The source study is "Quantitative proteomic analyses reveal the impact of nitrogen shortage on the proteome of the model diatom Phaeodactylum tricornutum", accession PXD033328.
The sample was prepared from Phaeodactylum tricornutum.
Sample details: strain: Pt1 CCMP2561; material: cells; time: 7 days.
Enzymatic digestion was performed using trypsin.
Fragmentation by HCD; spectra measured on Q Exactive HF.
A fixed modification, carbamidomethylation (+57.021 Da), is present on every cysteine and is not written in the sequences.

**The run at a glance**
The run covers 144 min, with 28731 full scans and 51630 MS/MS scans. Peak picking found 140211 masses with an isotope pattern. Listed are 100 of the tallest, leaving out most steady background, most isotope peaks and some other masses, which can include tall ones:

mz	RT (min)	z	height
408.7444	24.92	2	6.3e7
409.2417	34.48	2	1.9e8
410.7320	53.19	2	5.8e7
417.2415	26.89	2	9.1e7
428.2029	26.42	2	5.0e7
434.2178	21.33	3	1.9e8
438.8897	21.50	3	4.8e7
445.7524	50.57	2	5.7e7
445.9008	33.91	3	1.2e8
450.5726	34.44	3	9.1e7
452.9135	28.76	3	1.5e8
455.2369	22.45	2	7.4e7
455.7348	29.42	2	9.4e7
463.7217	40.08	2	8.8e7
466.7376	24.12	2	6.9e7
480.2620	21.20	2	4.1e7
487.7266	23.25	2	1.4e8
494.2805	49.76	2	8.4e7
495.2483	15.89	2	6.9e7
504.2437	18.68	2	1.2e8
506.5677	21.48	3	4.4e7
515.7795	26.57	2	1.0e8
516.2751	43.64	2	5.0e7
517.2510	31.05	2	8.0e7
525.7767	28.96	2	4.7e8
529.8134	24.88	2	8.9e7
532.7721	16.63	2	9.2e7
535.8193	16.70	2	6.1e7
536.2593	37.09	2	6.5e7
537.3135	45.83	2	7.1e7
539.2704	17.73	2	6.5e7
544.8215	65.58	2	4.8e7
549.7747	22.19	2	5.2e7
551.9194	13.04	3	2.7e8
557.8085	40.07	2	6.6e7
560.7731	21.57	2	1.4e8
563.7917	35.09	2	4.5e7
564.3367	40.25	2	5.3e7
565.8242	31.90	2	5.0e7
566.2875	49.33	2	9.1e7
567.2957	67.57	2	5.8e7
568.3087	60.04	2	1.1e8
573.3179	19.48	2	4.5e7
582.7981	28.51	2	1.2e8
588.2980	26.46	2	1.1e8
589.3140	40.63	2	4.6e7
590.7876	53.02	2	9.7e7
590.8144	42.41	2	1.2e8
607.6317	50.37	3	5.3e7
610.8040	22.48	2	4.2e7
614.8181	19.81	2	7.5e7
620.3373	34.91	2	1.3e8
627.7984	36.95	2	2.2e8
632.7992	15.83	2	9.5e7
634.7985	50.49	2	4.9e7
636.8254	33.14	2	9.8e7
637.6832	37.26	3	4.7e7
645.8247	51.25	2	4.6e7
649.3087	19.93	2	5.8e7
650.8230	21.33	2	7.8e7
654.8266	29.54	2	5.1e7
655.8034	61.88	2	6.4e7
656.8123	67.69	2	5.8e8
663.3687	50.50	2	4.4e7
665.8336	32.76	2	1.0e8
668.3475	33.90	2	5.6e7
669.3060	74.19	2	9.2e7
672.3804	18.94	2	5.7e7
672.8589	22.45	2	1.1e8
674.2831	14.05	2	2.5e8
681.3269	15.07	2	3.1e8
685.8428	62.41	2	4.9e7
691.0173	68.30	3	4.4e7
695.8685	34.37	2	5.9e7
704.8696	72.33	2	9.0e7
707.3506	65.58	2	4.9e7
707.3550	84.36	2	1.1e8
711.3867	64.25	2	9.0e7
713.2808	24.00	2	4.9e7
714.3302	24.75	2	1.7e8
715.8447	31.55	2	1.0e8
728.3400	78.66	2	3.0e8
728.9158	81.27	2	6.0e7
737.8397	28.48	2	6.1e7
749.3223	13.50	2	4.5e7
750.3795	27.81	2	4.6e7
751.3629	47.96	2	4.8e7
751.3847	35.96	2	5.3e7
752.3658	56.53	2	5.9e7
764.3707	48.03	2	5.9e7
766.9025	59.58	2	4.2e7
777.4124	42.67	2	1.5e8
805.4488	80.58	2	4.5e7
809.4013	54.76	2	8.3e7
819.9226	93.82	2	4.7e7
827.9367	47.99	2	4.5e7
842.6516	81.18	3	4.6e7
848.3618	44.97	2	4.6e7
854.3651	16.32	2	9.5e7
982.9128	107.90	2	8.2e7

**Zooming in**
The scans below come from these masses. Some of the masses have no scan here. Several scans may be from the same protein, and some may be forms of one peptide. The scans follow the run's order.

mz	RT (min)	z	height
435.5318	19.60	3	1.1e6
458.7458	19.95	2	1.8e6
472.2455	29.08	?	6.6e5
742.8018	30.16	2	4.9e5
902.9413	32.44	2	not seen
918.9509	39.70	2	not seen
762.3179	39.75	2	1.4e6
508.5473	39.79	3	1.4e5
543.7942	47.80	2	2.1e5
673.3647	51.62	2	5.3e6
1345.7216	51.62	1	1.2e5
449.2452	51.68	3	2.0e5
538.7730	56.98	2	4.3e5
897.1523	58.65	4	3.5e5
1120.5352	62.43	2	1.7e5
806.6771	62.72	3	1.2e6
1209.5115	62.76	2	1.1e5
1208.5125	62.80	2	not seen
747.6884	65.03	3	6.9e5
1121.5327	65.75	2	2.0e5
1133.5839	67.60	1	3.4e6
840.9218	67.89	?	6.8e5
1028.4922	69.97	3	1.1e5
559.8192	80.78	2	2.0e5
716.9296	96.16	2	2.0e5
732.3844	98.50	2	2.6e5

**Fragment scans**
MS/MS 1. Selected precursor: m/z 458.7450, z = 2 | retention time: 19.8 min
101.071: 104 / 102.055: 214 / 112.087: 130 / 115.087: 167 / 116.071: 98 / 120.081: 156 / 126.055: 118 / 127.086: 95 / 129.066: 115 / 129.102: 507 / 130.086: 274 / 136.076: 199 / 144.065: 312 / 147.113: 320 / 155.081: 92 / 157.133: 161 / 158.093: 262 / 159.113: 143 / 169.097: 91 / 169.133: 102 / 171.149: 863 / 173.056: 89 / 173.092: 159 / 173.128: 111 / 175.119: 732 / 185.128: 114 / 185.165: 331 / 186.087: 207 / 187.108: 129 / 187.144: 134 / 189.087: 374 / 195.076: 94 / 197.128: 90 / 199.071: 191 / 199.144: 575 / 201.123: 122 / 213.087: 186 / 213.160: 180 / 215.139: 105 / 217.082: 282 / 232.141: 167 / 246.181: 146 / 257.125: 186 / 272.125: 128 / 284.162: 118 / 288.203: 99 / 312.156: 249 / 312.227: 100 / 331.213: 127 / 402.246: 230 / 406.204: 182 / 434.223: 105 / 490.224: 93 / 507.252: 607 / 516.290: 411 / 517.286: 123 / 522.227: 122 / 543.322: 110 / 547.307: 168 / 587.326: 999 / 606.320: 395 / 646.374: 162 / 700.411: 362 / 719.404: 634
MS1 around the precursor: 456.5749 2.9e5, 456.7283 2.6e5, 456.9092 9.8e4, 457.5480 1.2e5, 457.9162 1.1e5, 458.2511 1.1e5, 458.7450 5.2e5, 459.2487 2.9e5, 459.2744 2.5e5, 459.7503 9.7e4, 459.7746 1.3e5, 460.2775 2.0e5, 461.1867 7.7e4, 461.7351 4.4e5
Leading candidate: DTIANAVGR
Probability correct: 0.99
From: HSF-type DNA-binding domain-containing protein (PTTT1_LOCUS49265, A0A8J9X819)
Peak identities:
ion	m/z
imm. R-NH3	112.087
y1-NH3	158.093
y1	175.119
a2	189.087
b2-H2O	199.071
b2	217.082
y2	232.141
internal-ANA	257.125
b3-H2O	312.156
y3	331.213
y4	402.246
y5	516.290
y6	587.326
y7	700.411
Further peaks fit a co-eluting peptide: VVLVTGSSR (2+), giving b2 199.144, b3 312.227, y4 406.204, y5 507.252, y6 606.320, y7 719.404

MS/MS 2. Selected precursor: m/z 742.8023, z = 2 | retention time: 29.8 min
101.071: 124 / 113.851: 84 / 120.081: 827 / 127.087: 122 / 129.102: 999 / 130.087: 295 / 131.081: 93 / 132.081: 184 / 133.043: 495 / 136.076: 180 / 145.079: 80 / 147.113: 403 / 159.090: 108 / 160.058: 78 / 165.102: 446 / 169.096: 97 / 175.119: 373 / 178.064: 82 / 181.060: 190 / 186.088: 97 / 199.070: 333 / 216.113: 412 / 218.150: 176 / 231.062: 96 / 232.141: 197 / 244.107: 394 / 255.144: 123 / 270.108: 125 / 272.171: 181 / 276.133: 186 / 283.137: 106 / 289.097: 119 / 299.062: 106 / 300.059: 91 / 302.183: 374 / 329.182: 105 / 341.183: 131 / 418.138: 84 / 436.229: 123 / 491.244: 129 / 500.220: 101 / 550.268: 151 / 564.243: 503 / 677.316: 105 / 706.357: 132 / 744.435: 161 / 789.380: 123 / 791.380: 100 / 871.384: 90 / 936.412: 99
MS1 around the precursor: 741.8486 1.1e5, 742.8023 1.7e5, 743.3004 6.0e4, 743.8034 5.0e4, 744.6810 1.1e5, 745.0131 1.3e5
Leading candidate: GWCQEM[+15.9949]LGCEAK
Probability correct: 0.85
From: Phospholipid scramblase (PLS1, B7GC30)
Peak identities:
ion	m/z
imm. Q	101.071
y1-H2O	129.102
y1-NH3	130.087
imm. C(cam)	133.043
y1	147.113
imm. W	159.090
a2	216.113
y2	218.150
b2	244.107
y3-H2O	329.182
internal-CQE	418.138
y5	564.243

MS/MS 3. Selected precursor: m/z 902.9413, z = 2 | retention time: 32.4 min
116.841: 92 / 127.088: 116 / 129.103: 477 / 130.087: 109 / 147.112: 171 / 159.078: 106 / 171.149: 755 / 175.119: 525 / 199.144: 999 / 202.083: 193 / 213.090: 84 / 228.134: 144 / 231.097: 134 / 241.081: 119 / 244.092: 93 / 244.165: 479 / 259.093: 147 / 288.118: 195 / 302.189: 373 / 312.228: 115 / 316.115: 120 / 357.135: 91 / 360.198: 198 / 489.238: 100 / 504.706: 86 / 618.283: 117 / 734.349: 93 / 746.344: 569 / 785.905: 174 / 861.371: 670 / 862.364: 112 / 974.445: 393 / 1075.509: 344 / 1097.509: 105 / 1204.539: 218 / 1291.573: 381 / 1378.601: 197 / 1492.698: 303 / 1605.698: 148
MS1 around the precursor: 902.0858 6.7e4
Leading candidate: VVLNSSETLDQEENAR with an M+1 precursor
Probability correct: 0.99
From: Uncharacterized protein (PTTT1_LOCUS10721, A0A8J9S277)
Peak identities:
ion	m/z
a2	171.149
y1	175.119
b2	199.144
internal-NS	202.083
internal-LN	228.134
internal-ET	231.097
internal-EE-H2O	241.081
internal-DQ	244.092
internal-EE	259.093
b3	312.228
y3	360.198
y4	489.238
y5	618.283
y6	746.344
y7	861.371
y8	974.445
y9	1075.509
y10	1204.539
y11	1291.573
y12	1378.601

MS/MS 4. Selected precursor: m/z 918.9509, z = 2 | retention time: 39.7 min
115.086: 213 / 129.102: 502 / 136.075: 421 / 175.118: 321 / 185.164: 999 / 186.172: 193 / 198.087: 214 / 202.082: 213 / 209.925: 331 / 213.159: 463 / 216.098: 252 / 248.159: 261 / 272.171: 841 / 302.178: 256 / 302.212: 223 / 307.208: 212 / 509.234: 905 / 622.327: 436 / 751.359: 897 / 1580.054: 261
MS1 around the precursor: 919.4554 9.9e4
Leading candidate: IVSNTSGDQALELTCTK
Probability correct: 0.90
From: Uncharacterized protein (PHATRDRAFT_40902, B7GCQ7)
Peak identities:
ion	m/z
y1-H2O	129.102
a2	185.164
internal-NT-H2O	198.087
internal-SN	202.082
b2	213.159
internal-NT	216.098
y2	248.159
y4	509.234
y5	622.327
y6	751.359

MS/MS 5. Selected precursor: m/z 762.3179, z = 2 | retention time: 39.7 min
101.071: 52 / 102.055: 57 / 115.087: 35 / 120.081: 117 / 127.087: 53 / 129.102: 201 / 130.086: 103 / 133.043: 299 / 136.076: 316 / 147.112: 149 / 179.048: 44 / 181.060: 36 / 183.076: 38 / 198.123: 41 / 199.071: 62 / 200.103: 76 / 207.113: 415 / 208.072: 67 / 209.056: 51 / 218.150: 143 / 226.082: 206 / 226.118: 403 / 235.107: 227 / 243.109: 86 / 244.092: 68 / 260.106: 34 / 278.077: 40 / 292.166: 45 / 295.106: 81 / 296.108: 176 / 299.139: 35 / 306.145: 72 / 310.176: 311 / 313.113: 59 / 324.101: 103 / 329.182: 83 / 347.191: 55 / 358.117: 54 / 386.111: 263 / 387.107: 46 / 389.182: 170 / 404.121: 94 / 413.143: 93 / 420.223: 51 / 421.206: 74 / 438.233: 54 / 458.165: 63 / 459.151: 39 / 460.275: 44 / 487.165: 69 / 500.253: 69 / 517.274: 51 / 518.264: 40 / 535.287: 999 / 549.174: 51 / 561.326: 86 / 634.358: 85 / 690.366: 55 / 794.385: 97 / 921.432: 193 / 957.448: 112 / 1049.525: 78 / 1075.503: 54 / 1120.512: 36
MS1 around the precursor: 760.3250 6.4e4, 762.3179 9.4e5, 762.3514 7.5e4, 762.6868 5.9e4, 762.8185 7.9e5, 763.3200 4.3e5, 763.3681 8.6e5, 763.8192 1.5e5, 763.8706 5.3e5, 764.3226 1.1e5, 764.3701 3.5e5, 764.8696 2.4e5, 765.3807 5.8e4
Leading candidate: ENCYYCVPQYK
Probability correct: 0.99
From: Phospholipid scramblase (PLS1, B7GC30)
Peak identities:
ion	m/z
imm. Q	101.071
a1	102.055
y1-H2O	129.102
y1-NH3	130.086
imm. C(cam)	133.043
imm. Y	136.076
y1	147.112
internal-PQ-CO	198.123
b2-H2O	226.082
internal-PQ	226.118
b2	244.092
internal-CV	260.106
y2-H2O	292.166
internal-CY-CO	296.108
y2	310.176
internal-CY	324.101
b3-H2O	386.111
y6-NH3++	389.182
b3	404.121
y3-H2O	420.223
y3-NH3	421.206
y3	438.233
internal-CYY	487.165
y4-H2O	517.274
y4-NH3	518.264
y4	535.287
b4-H2O	549.174
y5	634.358
y6	794.385
y7	957.448
y8	1120.512

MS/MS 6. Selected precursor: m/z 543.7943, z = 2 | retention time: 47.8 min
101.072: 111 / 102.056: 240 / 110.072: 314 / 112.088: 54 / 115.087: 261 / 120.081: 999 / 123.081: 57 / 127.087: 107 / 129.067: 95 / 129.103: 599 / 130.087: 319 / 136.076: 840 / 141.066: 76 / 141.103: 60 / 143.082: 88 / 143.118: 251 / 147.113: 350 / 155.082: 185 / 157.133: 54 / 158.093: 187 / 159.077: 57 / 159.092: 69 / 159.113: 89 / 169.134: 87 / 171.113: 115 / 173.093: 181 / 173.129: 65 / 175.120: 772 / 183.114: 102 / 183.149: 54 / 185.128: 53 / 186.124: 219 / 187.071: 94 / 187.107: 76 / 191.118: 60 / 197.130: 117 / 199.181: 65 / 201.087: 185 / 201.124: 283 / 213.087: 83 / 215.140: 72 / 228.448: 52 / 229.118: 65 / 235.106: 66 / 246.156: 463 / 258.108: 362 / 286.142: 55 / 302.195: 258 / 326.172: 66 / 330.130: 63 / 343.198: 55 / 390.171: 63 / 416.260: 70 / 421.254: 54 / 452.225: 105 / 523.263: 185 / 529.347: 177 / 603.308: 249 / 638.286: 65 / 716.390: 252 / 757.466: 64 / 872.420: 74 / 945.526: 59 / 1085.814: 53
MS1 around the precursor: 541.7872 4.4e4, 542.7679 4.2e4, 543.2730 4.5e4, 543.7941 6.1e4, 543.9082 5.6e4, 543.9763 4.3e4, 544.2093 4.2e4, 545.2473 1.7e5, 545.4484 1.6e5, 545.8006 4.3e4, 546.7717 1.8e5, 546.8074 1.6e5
Leading candidate: AEEIDIGLAR
Probability correct: 0.85
From: Uncharacterized protein (PTTT1_LOCUS9944, A0A8J9X1Q2)
Peak identities:
ion	m/z
imm. E	102.056
imm. R-NH3	112.088
y1-NH3	158.093
a2	173.093
y1	175.120
b2	201.087
y2	246.156
b3	330.130
y4	416.260
y5	529.347

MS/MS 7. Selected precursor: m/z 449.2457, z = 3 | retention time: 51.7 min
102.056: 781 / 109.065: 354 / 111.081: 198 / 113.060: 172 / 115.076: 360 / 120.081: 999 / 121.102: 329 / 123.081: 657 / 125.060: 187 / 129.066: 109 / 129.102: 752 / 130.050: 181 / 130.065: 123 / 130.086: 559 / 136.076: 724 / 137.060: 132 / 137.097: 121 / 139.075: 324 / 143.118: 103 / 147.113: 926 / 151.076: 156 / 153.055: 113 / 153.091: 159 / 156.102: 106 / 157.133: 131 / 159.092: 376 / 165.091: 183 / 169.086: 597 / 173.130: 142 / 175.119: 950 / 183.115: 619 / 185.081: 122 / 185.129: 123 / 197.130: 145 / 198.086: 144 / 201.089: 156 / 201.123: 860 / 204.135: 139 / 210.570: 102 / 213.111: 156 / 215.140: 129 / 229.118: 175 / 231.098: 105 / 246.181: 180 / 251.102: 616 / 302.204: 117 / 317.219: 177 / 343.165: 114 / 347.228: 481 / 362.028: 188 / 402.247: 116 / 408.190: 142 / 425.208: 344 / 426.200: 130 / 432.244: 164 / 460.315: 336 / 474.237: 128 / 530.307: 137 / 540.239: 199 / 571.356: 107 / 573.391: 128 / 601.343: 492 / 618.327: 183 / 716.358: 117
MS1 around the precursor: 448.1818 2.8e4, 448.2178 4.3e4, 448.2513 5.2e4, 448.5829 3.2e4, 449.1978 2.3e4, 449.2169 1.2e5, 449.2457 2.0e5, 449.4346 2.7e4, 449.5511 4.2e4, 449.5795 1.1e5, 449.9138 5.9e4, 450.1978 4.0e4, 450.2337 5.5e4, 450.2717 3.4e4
Leading candidate: EVNTEAELLTVK
Probability correct: 0.99
From: Phospholipid scramblase (PLS1, B7GC30)
Peak identities:
ion	m/z
a1	102.056
y1-H2O	129.102
y1-NH3	130.086
y1	147.113
a2	201.123
b2	229.118
y2	246.181
b3	343.165
y3	347.228
b4-H2O	426.200
y4	460.315
y5	573.391

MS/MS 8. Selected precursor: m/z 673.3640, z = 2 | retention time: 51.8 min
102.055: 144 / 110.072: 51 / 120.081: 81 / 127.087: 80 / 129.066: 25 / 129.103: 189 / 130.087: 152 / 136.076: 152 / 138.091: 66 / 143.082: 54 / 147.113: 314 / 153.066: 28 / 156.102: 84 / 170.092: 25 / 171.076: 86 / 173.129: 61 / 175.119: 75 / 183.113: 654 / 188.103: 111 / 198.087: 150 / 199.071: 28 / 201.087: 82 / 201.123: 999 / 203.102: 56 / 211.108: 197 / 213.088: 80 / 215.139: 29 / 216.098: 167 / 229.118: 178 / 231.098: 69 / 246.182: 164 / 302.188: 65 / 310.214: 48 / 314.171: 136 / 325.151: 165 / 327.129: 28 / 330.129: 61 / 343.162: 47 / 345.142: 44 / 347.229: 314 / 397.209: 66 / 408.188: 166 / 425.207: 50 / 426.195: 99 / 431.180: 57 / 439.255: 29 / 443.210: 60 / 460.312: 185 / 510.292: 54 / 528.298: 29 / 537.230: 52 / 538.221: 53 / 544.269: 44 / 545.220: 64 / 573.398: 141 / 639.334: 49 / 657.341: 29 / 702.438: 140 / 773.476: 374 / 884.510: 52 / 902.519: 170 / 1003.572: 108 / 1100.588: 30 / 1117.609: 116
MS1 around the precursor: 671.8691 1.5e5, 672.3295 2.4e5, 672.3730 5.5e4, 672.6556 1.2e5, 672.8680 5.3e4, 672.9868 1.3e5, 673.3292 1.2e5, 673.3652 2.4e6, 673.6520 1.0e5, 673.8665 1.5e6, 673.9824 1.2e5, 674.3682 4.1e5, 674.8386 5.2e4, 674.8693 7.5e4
The same neutral mass as scan 7, in a different charge state and at about the same time. Recurring here: scan 7's b2, b3, y1, y2, y3, y4 and y5.
Leading candidate: EVNTEAELLTVK
Probability correct: 0.99
From: Phospholipid scramblase (PLS1, B7GC30)
Peak identities:
ion	m/z
a1	102.055
y1-H2O	129.103
y1-NH3	130.087
y1	147.113
internal-NT-CO	188.103
internal-NT-H2O	198.087
internal-EA	201.087
a2	201.123
internal-TE-CO	203.102
b2-H2O	211.108
internal-TE-H2O	213.088
internal-LT	215.139
internal-NT	216.098
b2	229.118
internal-TE	231.098
y2	246.182
internal-AEL	314.171
b3-H2O	325.151
internal-NTE-H2O	327.129
internal-EAE	330.129
b3	343.162
internal-NTE	345.142
y3	347.229
b4-H2O	426.195
internal-TEAE	431.180
y4	460.312
y5	573.398
y6	702.438
y7	773.476
y8-H2O	884.510
y8	902.519
y9	1003.572
y10-NH3	1100.588
y10	1117.609

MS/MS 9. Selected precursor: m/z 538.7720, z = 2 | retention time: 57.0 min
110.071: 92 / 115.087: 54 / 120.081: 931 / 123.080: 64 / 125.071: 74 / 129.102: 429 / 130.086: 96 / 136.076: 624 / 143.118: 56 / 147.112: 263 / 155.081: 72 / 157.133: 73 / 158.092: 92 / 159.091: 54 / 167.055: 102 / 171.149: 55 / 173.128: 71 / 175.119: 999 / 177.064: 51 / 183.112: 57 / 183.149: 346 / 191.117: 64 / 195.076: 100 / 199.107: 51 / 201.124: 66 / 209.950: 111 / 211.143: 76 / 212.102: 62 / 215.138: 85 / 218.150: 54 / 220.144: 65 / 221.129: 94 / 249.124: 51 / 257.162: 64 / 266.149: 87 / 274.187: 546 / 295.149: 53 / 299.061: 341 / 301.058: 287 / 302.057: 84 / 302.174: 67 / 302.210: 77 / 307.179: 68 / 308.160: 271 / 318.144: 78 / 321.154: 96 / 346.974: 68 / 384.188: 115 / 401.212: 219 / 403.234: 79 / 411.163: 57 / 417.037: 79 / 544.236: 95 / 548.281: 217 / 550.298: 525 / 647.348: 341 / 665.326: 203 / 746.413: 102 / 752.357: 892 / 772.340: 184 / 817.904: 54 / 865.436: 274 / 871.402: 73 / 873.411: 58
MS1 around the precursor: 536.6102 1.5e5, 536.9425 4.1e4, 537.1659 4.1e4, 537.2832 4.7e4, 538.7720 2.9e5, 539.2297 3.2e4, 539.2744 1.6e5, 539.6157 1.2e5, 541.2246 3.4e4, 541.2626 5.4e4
Leading candidate: NPLSDFEVR
Probability correct: 0.99
From: Uncharacterized protein (PTTT1_LOCUS10721, A0A8J9S277)
Peak identities:
ion	m/z
imm. F	120.081
y1-NH3	158.092
internal-LS-CO	173.128
y1	175.119
internal-LS-H2O	183.112
internal-PL-CO	183.149
b2-NH3	195.076
internal-LS	201.124
internal-PL	211.143
b2	212.102
y2-NH3	257.162
y2	274.187
b3-H2O	307.179
b3-NH3	308.160
y3	403.234
y4	550.298
y5	665.326
y6	752.357
y7	865.436
Further peaks fit a co-eluting peptide: KENGDLDVVVFPER (3+), giving y3 401.212, b5 544.236, y4 548.281, y5 647.348

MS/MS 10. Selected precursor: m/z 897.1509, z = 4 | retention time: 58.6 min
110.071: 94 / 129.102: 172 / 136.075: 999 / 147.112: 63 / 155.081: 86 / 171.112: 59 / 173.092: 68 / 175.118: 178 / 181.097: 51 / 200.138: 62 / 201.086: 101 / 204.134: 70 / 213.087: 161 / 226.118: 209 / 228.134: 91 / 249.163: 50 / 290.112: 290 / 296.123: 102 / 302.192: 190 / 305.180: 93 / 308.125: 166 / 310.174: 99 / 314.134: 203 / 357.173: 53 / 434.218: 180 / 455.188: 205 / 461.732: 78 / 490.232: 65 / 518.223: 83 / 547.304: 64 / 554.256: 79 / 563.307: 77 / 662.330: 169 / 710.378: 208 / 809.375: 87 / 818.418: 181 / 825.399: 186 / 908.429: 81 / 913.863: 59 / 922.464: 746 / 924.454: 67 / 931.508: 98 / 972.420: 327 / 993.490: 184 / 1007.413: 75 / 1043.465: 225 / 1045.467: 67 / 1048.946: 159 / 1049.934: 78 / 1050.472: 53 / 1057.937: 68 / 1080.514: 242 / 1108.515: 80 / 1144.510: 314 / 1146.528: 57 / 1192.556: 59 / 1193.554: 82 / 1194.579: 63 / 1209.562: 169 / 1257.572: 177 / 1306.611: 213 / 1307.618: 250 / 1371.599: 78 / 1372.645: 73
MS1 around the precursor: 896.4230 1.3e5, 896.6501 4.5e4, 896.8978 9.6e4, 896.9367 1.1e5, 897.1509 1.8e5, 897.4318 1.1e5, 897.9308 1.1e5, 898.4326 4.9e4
Leading candidate: no peptide assigned

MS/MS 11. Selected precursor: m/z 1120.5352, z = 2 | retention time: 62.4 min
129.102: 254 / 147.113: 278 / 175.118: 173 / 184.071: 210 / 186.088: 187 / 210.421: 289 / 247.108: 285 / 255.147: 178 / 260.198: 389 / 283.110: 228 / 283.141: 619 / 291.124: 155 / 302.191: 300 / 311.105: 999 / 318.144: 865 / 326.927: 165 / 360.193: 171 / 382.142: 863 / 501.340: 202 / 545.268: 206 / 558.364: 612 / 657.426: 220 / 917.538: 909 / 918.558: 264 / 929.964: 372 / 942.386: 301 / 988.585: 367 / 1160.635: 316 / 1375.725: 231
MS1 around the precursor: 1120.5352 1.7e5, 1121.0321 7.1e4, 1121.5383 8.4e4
Leading candidate: M[+15.9949]YAPGQSNTNGDAPYVGQILK
Probability correct: 0.99
From: Phospholipid scramblase (PLS1, B7GC30)
Peak identities:
ion	m/z
y1-H2O	129.102
y1	147.113
internal-GQ	186.088
b2-CH4SO	247.108
y2	260.198
a2	283.110
internal-PGQ	283.141
b2	311.105
b3-CH4SO	318.144
internal-PYV	360.193
b3	382.142
y4	501.340
internal-PYVGQ	545.268
y5	558.364
y6	657.426
y8	917.538
y18++	929.964
y9	988.585
y11	1160.635
y13	1375.725

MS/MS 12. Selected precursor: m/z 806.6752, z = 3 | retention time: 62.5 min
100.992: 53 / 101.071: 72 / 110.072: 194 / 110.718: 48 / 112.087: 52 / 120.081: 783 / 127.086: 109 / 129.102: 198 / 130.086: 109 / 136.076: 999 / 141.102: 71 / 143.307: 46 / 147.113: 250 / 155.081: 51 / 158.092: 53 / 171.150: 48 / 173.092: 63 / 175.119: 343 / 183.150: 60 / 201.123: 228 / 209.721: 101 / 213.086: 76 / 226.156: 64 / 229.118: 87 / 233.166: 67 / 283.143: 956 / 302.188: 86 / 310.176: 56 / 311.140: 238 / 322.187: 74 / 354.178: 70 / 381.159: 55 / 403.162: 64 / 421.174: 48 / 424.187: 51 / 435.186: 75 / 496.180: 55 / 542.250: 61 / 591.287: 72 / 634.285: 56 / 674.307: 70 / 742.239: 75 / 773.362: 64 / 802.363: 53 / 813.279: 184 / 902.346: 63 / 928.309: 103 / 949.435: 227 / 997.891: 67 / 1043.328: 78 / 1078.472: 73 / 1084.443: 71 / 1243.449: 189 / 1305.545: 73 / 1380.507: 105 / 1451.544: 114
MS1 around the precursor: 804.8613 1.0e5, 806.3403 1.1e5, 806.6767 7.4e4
Leading candidate: YFIGDQQIAHSLDDASCCCR with an M+2 precursor
Probability correct: 0.85
From: Phospholipid scramblase (PLS1, B7GC30)
Peak identities:
ion	m/z
imm. Q	101.071
imm. H	110.072
imm. R-NH3	112.087
imm. F	120.081
imm. Y	136.076
y1-NH3	158.092
y1	175.119
internal-SL	201.123
internal-LD	229.118
a2	283.143
b2	311.140
internal-IAH	322.187
y5	742.239
b14++	802.363
y6	813.279
y7	928.309
y8	1043.328
y10	1243.449
y11	1380.507
y12	1451.544

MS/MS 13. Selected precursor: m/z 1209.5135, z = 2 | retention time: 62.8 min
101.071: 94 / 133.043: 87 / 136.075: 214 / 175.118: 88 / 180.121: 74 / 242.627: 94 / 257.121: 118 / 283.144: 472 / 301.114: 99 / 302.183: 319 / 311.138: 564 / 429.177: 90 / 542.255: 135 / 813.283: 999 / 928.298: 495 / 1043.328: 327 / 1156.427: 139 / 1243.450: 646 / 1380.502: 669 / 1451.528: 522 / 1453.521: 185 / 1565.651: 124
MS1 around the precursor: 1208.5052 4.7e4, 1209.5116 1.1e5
Leading candidate: YFIGDQQIAHSLDDASCCCR with an M+2 precursor
Probability correct: 0.90
From: Phospholipid scramblase (PLS1, B7GC30)
Peak identities:
ion	m/z
imm. Q	101.071
imm. C(cam)	133.043
imm. Y	136.075
y1	175.118
internal-QQ	257.121
a2	283.144
internal-GDQ	301.114
b2	311.138
y6	813.283
y7	928.298
y8	1043.328
y9	1156.427
y10	1243.450
y11	1380.502
y12	1451.528

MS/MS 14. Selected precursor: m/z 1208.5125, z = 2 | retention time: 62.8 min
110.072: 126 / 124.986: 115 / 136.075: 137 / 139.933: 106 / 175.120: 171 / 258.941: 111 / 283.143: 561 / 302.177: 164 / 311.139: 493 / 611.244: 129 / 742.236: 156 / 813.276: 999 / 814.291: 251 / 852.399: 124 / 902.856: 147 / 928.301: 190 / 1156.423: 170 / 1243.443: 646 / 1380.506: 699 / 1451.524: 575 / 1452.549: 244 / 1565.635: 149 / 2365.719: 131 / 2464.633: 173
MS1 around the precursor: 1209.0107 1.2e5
Leading candidate: YFIGDQQIAHSLDDASCCCR
Probability correct: 0.99
From: Phospholipid scramblase (PLS1, B7GC30)
Peak identities:
ion	m/z
imm. H	110.072
imm. Y	136.075
y1	175.120
a2	283.143
b2	311.139
y5	742.236
y6	813.276
b7	852.399
y7	928.301
y9	1156.423
y10	1243.443
y11	1380.506
y12	1451.524

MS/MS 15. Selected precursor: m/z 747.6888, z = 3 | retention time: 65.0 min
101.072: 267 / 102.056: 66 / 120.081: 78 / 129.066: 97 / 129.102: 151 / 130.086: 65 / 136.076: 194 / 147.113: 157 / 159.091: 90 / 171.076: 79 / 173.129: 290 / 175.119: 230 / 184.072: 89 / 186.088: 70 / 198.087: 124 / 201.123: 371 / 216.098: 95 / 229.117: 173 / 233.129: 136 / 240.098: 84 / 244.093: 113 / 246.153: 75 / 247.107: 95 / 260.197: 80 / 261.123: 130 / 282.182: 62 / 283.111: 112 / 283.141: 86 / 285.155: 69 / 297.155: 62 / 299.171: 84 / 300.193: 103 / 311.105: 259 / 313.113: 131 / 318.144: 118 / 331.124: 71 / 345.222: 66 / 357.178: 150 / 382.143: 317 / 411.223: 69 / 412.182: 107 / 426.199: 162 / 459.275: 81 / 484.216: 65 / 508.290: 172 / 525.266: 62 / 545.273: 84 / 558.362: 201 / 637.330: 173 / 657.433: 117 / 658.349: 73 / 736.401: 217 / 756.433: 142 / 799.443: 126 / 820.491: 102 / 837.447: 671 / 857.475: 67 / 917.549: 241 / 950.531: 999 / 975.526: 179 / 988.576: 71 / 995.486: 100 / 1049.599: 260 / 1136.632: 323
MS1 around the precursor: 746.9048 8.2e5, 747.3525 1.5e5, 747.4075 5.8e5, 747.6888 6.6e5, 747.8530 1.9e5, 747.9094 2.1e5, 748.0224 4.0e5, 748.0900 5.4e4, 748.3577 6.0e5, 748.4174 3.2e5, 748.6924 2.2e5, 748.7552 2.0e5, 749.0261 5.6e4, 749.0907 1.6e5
Compared with scan 11, this peptide measures about 0.99 Da heavier. Recurring here: that scan's b2, b3, y1, y2, y5, y6, y8 and y9.
Leading candidate: M[+15.9949]YAPGQSNTN[+0.9840]GDAPYVGQILK
Probability correct: 0.70
Other contenders: M[+15.9949]YAPGQSN[+0.9840]TNGDAPYVGQILK (prob. 0.15)
From: Phospholipid scramblase (PLS1, B7GC30)
Peak identities (top candidate):
ion	m/z
imm. Q	101.072
y1-H2O	129.102
y1-NH3	130.086
imm. Y	136.076
y1	147.113
internal-GDA	244.093
b2-CH4SO	247.107
y2	260.197
a2	283.111
internal-PGQ	283.141
internal-VGQ	285.155
internal-GQI	299.171
b2	311.105
internal-NTN[+0.9840]-H2O	313.113
b3-CH4SO	318.144
internal-NTN[+0.9840]	331.124
b3	382.143
y8++	459.275
internal-PGQSN	484.216
internal-PYVGQ	545.273
y5	558.362
y6	657.433
y7	820.491
y8	917.549
y9	988.576

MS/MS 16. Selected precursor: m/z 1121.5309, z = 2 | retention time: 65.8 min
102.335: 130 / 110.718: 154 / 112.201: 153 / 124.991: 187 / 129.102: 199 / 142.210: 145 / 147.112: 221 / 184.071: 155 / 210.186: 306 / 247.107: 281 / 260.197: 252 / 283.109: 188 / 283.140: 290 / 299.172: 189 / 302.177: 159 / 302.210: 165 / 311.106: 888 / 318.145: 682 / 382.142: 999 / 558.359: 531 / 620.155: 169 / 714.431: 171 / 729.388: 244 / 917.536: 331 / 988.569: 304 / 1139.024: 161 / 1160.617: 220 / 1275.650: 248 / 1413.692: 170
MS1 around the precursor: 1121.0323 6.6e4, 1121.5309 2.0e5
Leading candidate: M[+15.9949]YAPGQSNTN[+0.9840]GDAPYVGQILK with an M+1 precursor
Probability correct: 0.90
From: Phospholipid scramblase (PLS1, B7GC30)
Peak identities:
ion	m/z
y1-H2O	129.102
y1	147.112
b2-CH4SO	247.107
y2	260.197
a2	283.109
internal-PGQ	283.140
internal-GQI	299.172
b2	311.106
b3-CH4SO	318.145
b3	382.142
y5	558.359
y8	917.536
y9	988.569
y11	1160.617
y12	1275.650

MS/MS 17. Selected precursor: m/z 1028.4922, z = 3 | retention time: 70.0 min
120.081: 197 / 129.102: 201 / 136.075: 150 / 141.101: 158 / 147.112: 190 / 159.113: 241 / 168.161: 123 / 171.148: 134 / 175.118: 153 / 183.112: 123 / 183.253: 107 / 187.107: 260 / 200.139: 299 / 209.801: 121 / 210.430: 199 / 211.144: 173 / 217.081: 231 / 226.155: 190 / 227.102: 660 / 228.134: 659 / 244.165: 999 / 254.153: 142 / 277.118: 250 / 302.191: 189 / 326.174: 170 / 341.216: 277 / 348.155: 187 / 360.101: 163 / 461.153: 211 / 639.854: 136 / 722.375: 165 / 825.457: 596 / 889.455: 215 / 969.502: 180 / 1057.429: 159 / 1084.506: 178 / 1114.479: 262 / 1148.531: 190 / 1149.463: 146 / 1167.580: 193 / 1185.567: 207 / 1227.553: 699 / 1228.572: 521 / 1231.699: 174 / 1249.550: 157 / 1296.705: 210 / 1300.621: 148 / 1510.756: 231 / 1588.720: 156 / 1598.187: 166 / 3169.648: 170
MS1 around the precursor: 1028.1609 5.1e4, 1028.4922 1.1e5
Leading candidate: FEAVETENHGIPLAPEVTDGSPASM[+15.9949]IAQR with an M+1 precursor
Probability correct: 0.90
From: Uncharacterized protein (PHATRDRAFT_40902, B7GCQ7)
Peak identities:
ion	m/z
imm. F	120.081
y1	175.118
b2	277.118
b3	348.155
y8-CH4SO	825.457
y8	889.455
b10	1114.479
y11	1148.531
b11	1227.553
y15-CH4SO	1510.756

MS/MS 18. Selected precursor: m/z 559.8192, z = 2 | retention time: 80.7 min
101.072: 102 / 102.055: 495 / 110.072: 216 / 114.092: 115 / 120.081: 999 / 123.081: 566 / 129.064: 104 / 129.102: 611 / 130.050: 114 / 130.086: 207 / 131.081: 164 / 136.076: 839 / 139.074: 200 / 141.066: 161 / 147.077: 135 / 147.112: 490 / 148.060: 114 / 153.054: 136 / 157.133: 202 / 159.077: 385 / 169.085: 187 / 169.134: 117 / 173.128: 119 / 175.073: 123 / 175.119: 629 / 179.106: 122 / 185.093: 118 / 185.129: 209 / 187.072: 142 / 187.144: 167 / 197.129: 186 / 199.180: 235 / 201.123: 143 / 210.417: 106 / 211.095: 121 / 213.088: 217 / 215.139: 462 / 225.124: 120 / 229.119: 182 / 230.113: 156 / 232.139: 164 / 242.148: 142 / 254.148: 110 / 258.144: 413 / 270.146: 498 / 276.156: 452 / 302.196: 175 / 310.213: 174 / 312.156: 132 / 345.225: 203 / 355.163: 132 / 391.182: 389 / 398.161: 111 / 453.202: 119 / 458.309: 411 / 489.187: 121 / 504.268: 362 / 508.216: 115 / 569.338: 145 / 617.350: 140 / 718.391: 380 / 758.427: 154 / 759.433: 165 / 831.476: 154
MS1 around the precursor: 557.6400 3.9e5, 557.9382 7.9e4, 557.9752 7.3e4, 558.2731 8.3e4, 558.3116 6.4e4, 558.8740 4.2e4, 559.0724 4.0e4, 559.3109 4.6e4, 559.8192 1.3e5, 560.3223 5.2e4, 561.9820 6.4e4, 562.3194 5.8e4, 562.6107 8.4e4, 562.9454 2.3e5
Leading candidate: SSILTILDEK
Probability correct: 0.99
From: Uncharacterized protein (PTTT1_LOCUS10721, A0A8J9S277)
Peak identities:
ion	m/z
imm. E	102.055
y1-H2O	129.102
y1-NH3	130.086
a2	147.077
y1	147.112
b2	175.073
y2-H2O	258.144
b3-H2O	270.146
y2	276.156
y3	391.182
y4	504.268
y5	617.350
y6	718.391
y7	831.476

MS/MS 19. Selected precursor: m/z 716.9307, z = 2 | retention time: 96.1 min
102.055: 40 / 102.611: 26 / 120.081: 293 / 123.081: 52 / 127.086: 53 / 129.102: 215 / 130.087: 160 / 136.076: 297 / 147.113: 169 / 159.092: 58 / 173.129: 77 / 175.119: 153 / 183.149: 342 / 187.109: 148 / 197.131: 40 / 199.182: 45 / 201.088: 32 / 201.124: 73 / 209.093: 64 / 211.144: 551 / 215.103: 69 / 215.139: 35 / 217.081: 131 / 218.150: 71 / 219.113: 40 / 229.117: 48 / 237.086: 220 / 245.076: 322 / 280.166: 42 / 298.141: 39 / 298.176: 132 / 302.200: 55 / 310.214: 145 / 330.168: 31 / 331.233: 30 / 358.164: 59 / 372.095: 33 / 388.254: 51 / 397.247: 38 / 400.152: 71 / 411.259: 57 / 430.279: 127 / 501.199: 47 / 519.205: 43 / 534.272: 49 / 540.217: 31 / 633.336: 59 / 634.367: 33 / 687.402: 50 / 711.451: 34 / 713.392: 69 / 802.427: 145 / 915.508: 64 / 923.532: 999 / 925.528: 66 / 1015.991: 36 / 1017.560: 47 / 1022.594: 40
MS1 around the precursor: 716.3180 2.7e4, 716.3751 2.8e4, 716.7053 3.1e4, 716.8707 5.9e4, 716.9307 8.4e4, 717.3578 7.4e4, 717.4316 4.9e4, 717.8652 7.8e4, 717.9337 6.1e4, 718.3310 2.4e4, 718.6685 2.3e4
Leading candidate: SLPLVPLPADLAAR
Probability correct: 0.99
From: Uncharacterized protein (PTTT1_LOCUS8429, A0A8J9T017)
Peak identities:
ion	m/z
a2	173.129
y1	175.119
b2	201.124
b3-H2O	280.166
b3	298.176
internal-PLV	310.214
b4	411.259
y4	430.279
y7	713.392
y9	923.532
y10	1022.594

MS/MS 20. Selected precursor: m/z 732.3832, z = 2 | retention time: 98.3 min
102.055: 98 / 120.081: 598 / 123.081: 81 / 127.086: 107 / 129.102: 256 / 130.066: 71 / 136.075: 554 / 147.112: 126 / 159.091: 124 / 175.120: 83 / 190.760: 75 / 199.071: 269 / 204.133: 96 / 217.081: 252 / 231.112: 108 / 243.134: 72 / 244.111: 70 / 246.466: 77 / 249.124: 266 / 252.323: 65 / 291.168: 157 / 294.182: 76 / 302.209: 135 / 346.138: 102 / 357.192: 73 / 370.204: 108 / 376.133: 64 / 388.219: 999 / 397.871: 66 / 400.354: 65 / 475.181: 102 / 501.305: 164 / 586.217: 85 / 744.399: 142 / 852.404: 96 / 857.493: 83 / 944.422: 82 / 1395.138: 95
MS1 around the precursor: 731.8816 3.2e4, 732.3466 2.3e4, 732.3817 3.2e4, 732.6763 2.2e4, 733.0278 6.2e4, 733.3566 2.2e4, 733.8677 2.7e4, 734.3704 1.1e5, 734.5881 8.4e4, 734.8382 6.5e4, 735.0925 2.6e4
Leading candidate: EFSEIIGWLPSGK with an M+1 precursor
Probability correct: 0.90
Other contenders: ESFEIIGWLPSGK with an M+1 precursor (prob. 0.05)
These differ by one swap of neighbours.
From: HSF-type DNA-binding domain-containing protein (PTTT1_LOCUS49265, A0A8J9X819)
Peak identities (top candidate):
ion	m/z
a1	102.055
imm. F	120.081
y1-H2O	129.102
y1	147.112
imm. W	159.091
internal-SE-H2O	199.071
y2	204.133
internal-SE	217.081
internal-EI	243.134
a2	249.124
y3	291.168
b3-H2O	346.138
internal-IGW	357.192
y4-H2O	370.204
y4	388.219
b4-H2O	475.181
y5	501.305
y7	744.399
y8	857.493

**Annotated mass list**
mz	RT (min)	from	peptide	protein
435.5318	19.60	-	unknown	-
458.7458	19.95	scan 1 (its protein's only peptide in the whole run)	DTIANAVGR	HSF-type DNA-binding domain-containing protein (A0A8J9X819) (rests on one peptide)
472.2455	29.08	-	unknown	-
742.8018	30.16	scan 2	GWCQEM[+15.9949]LGCEAK	PLS1
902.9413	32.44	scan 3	VVLNSSETLDQEENAR with an M+1 precursor	Uncharacterized protein (A0A8J9S277)
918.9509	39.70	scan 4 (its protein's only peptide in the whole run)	IVSNTSGDQALELTCTK	Uncharacterized protein (B7GCQ7) (rests on one peptide)
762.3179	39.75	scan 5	ENCYYCVPQYK	PLS1
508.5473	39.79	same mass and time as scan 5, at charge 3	ENCYYCVPQYK	PLS1
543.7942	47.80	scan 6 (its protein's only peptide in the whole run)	AEEIDIGLAR	Uncharacterized protein (A0A8J9X1Q2) (rests on one peptide)
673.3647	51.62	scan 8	EVNTEAELLTVK	PLS1
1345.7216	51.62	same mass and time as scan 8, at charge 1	EVNTEAELLTVK	PLS1
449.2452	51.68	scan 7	EVNTEAELLTVK	PLS1
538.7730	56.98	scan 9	NPLSDFEVR	Uncharacterized protein (A0A8J9S277)
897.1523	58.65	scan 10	unknown	-
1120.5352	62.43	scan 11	M[+15.9949]YAPGQSNTNGDAPYVGQILK	PLS1
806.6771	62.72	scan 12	YFIGDQQIAHSLDDASCCCR with an M+2 precursor	PLS1
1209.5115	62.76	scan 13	YFIGDQQIAHSLDDASCCCR with an M+2 precursor	PLS1
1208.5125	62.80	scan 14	YFIGDQQIAHSLDDASCCCR	PLS1
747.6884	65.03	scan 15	M[+15.9949]YAPGQSNTN[+0.9840]GDAPYVGQILK (uncertain)	PLS1
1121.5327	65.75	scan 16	M[+15.9949]YAPGQSNTN[+0.9840]GDAPYVGQILK with an M+1 precursor	PLS1
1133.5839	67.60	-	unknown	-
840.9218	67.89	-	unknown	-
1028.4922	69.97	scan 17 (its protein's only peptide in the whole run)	FEAVETENHGIPLAPEVTDGSPASM[+15.9949]IAQR with an M+1 precursor	Uncharacterized protein (B7GCQ7) (rests on one peptide)
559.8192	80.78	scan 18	SSILTILDEK	Uncharacterized protein (A0A8J9S277)
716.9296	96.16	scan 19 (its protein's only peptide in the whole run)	SLPLVPLPADLAAR	Uncharacterized protein (A0A8J9T017) (rests on one peptide)
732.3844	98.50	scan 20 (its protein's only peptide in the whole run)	EFSEIIGWLPSGK with an M+1 precursor	HSF-type DNA-binding domain-containing protein (A0A8J9X819) (rests on one peptide)

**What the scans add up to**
- Scans 1 and 20: 2 peptides of HSF-type DNA-binding domain-containing protein (PTTT1_LOCUS49265, A0A8J9X819). These scans cover residues 9-21 and 110-118 of its 268 residues.
- Scans 2, 5, 7, 8, 11, 12, 13, 14, 15 and 16: 5 peptides of Phospholipid scramblase (PLS1, B7GC30). These scans cover residues 46-57, 62-81, 96-107, 131-141 and 185-205 of its 256 residues.
- Scans 3, 9 and 18: 3 peptides of Uncharacterized protein (PTTT1_LOCUS10721, A0A8J9S277). These scans cover residues 32-40, 43-58 and 74-83 of its 161 residues.
- Scans 4 and 17: 2 peptides of Uncharacterized protein (PHATRDRAFT_40902, B7GCQ7). These scans cover residues 122-138 and 231-259 of its 261 residues.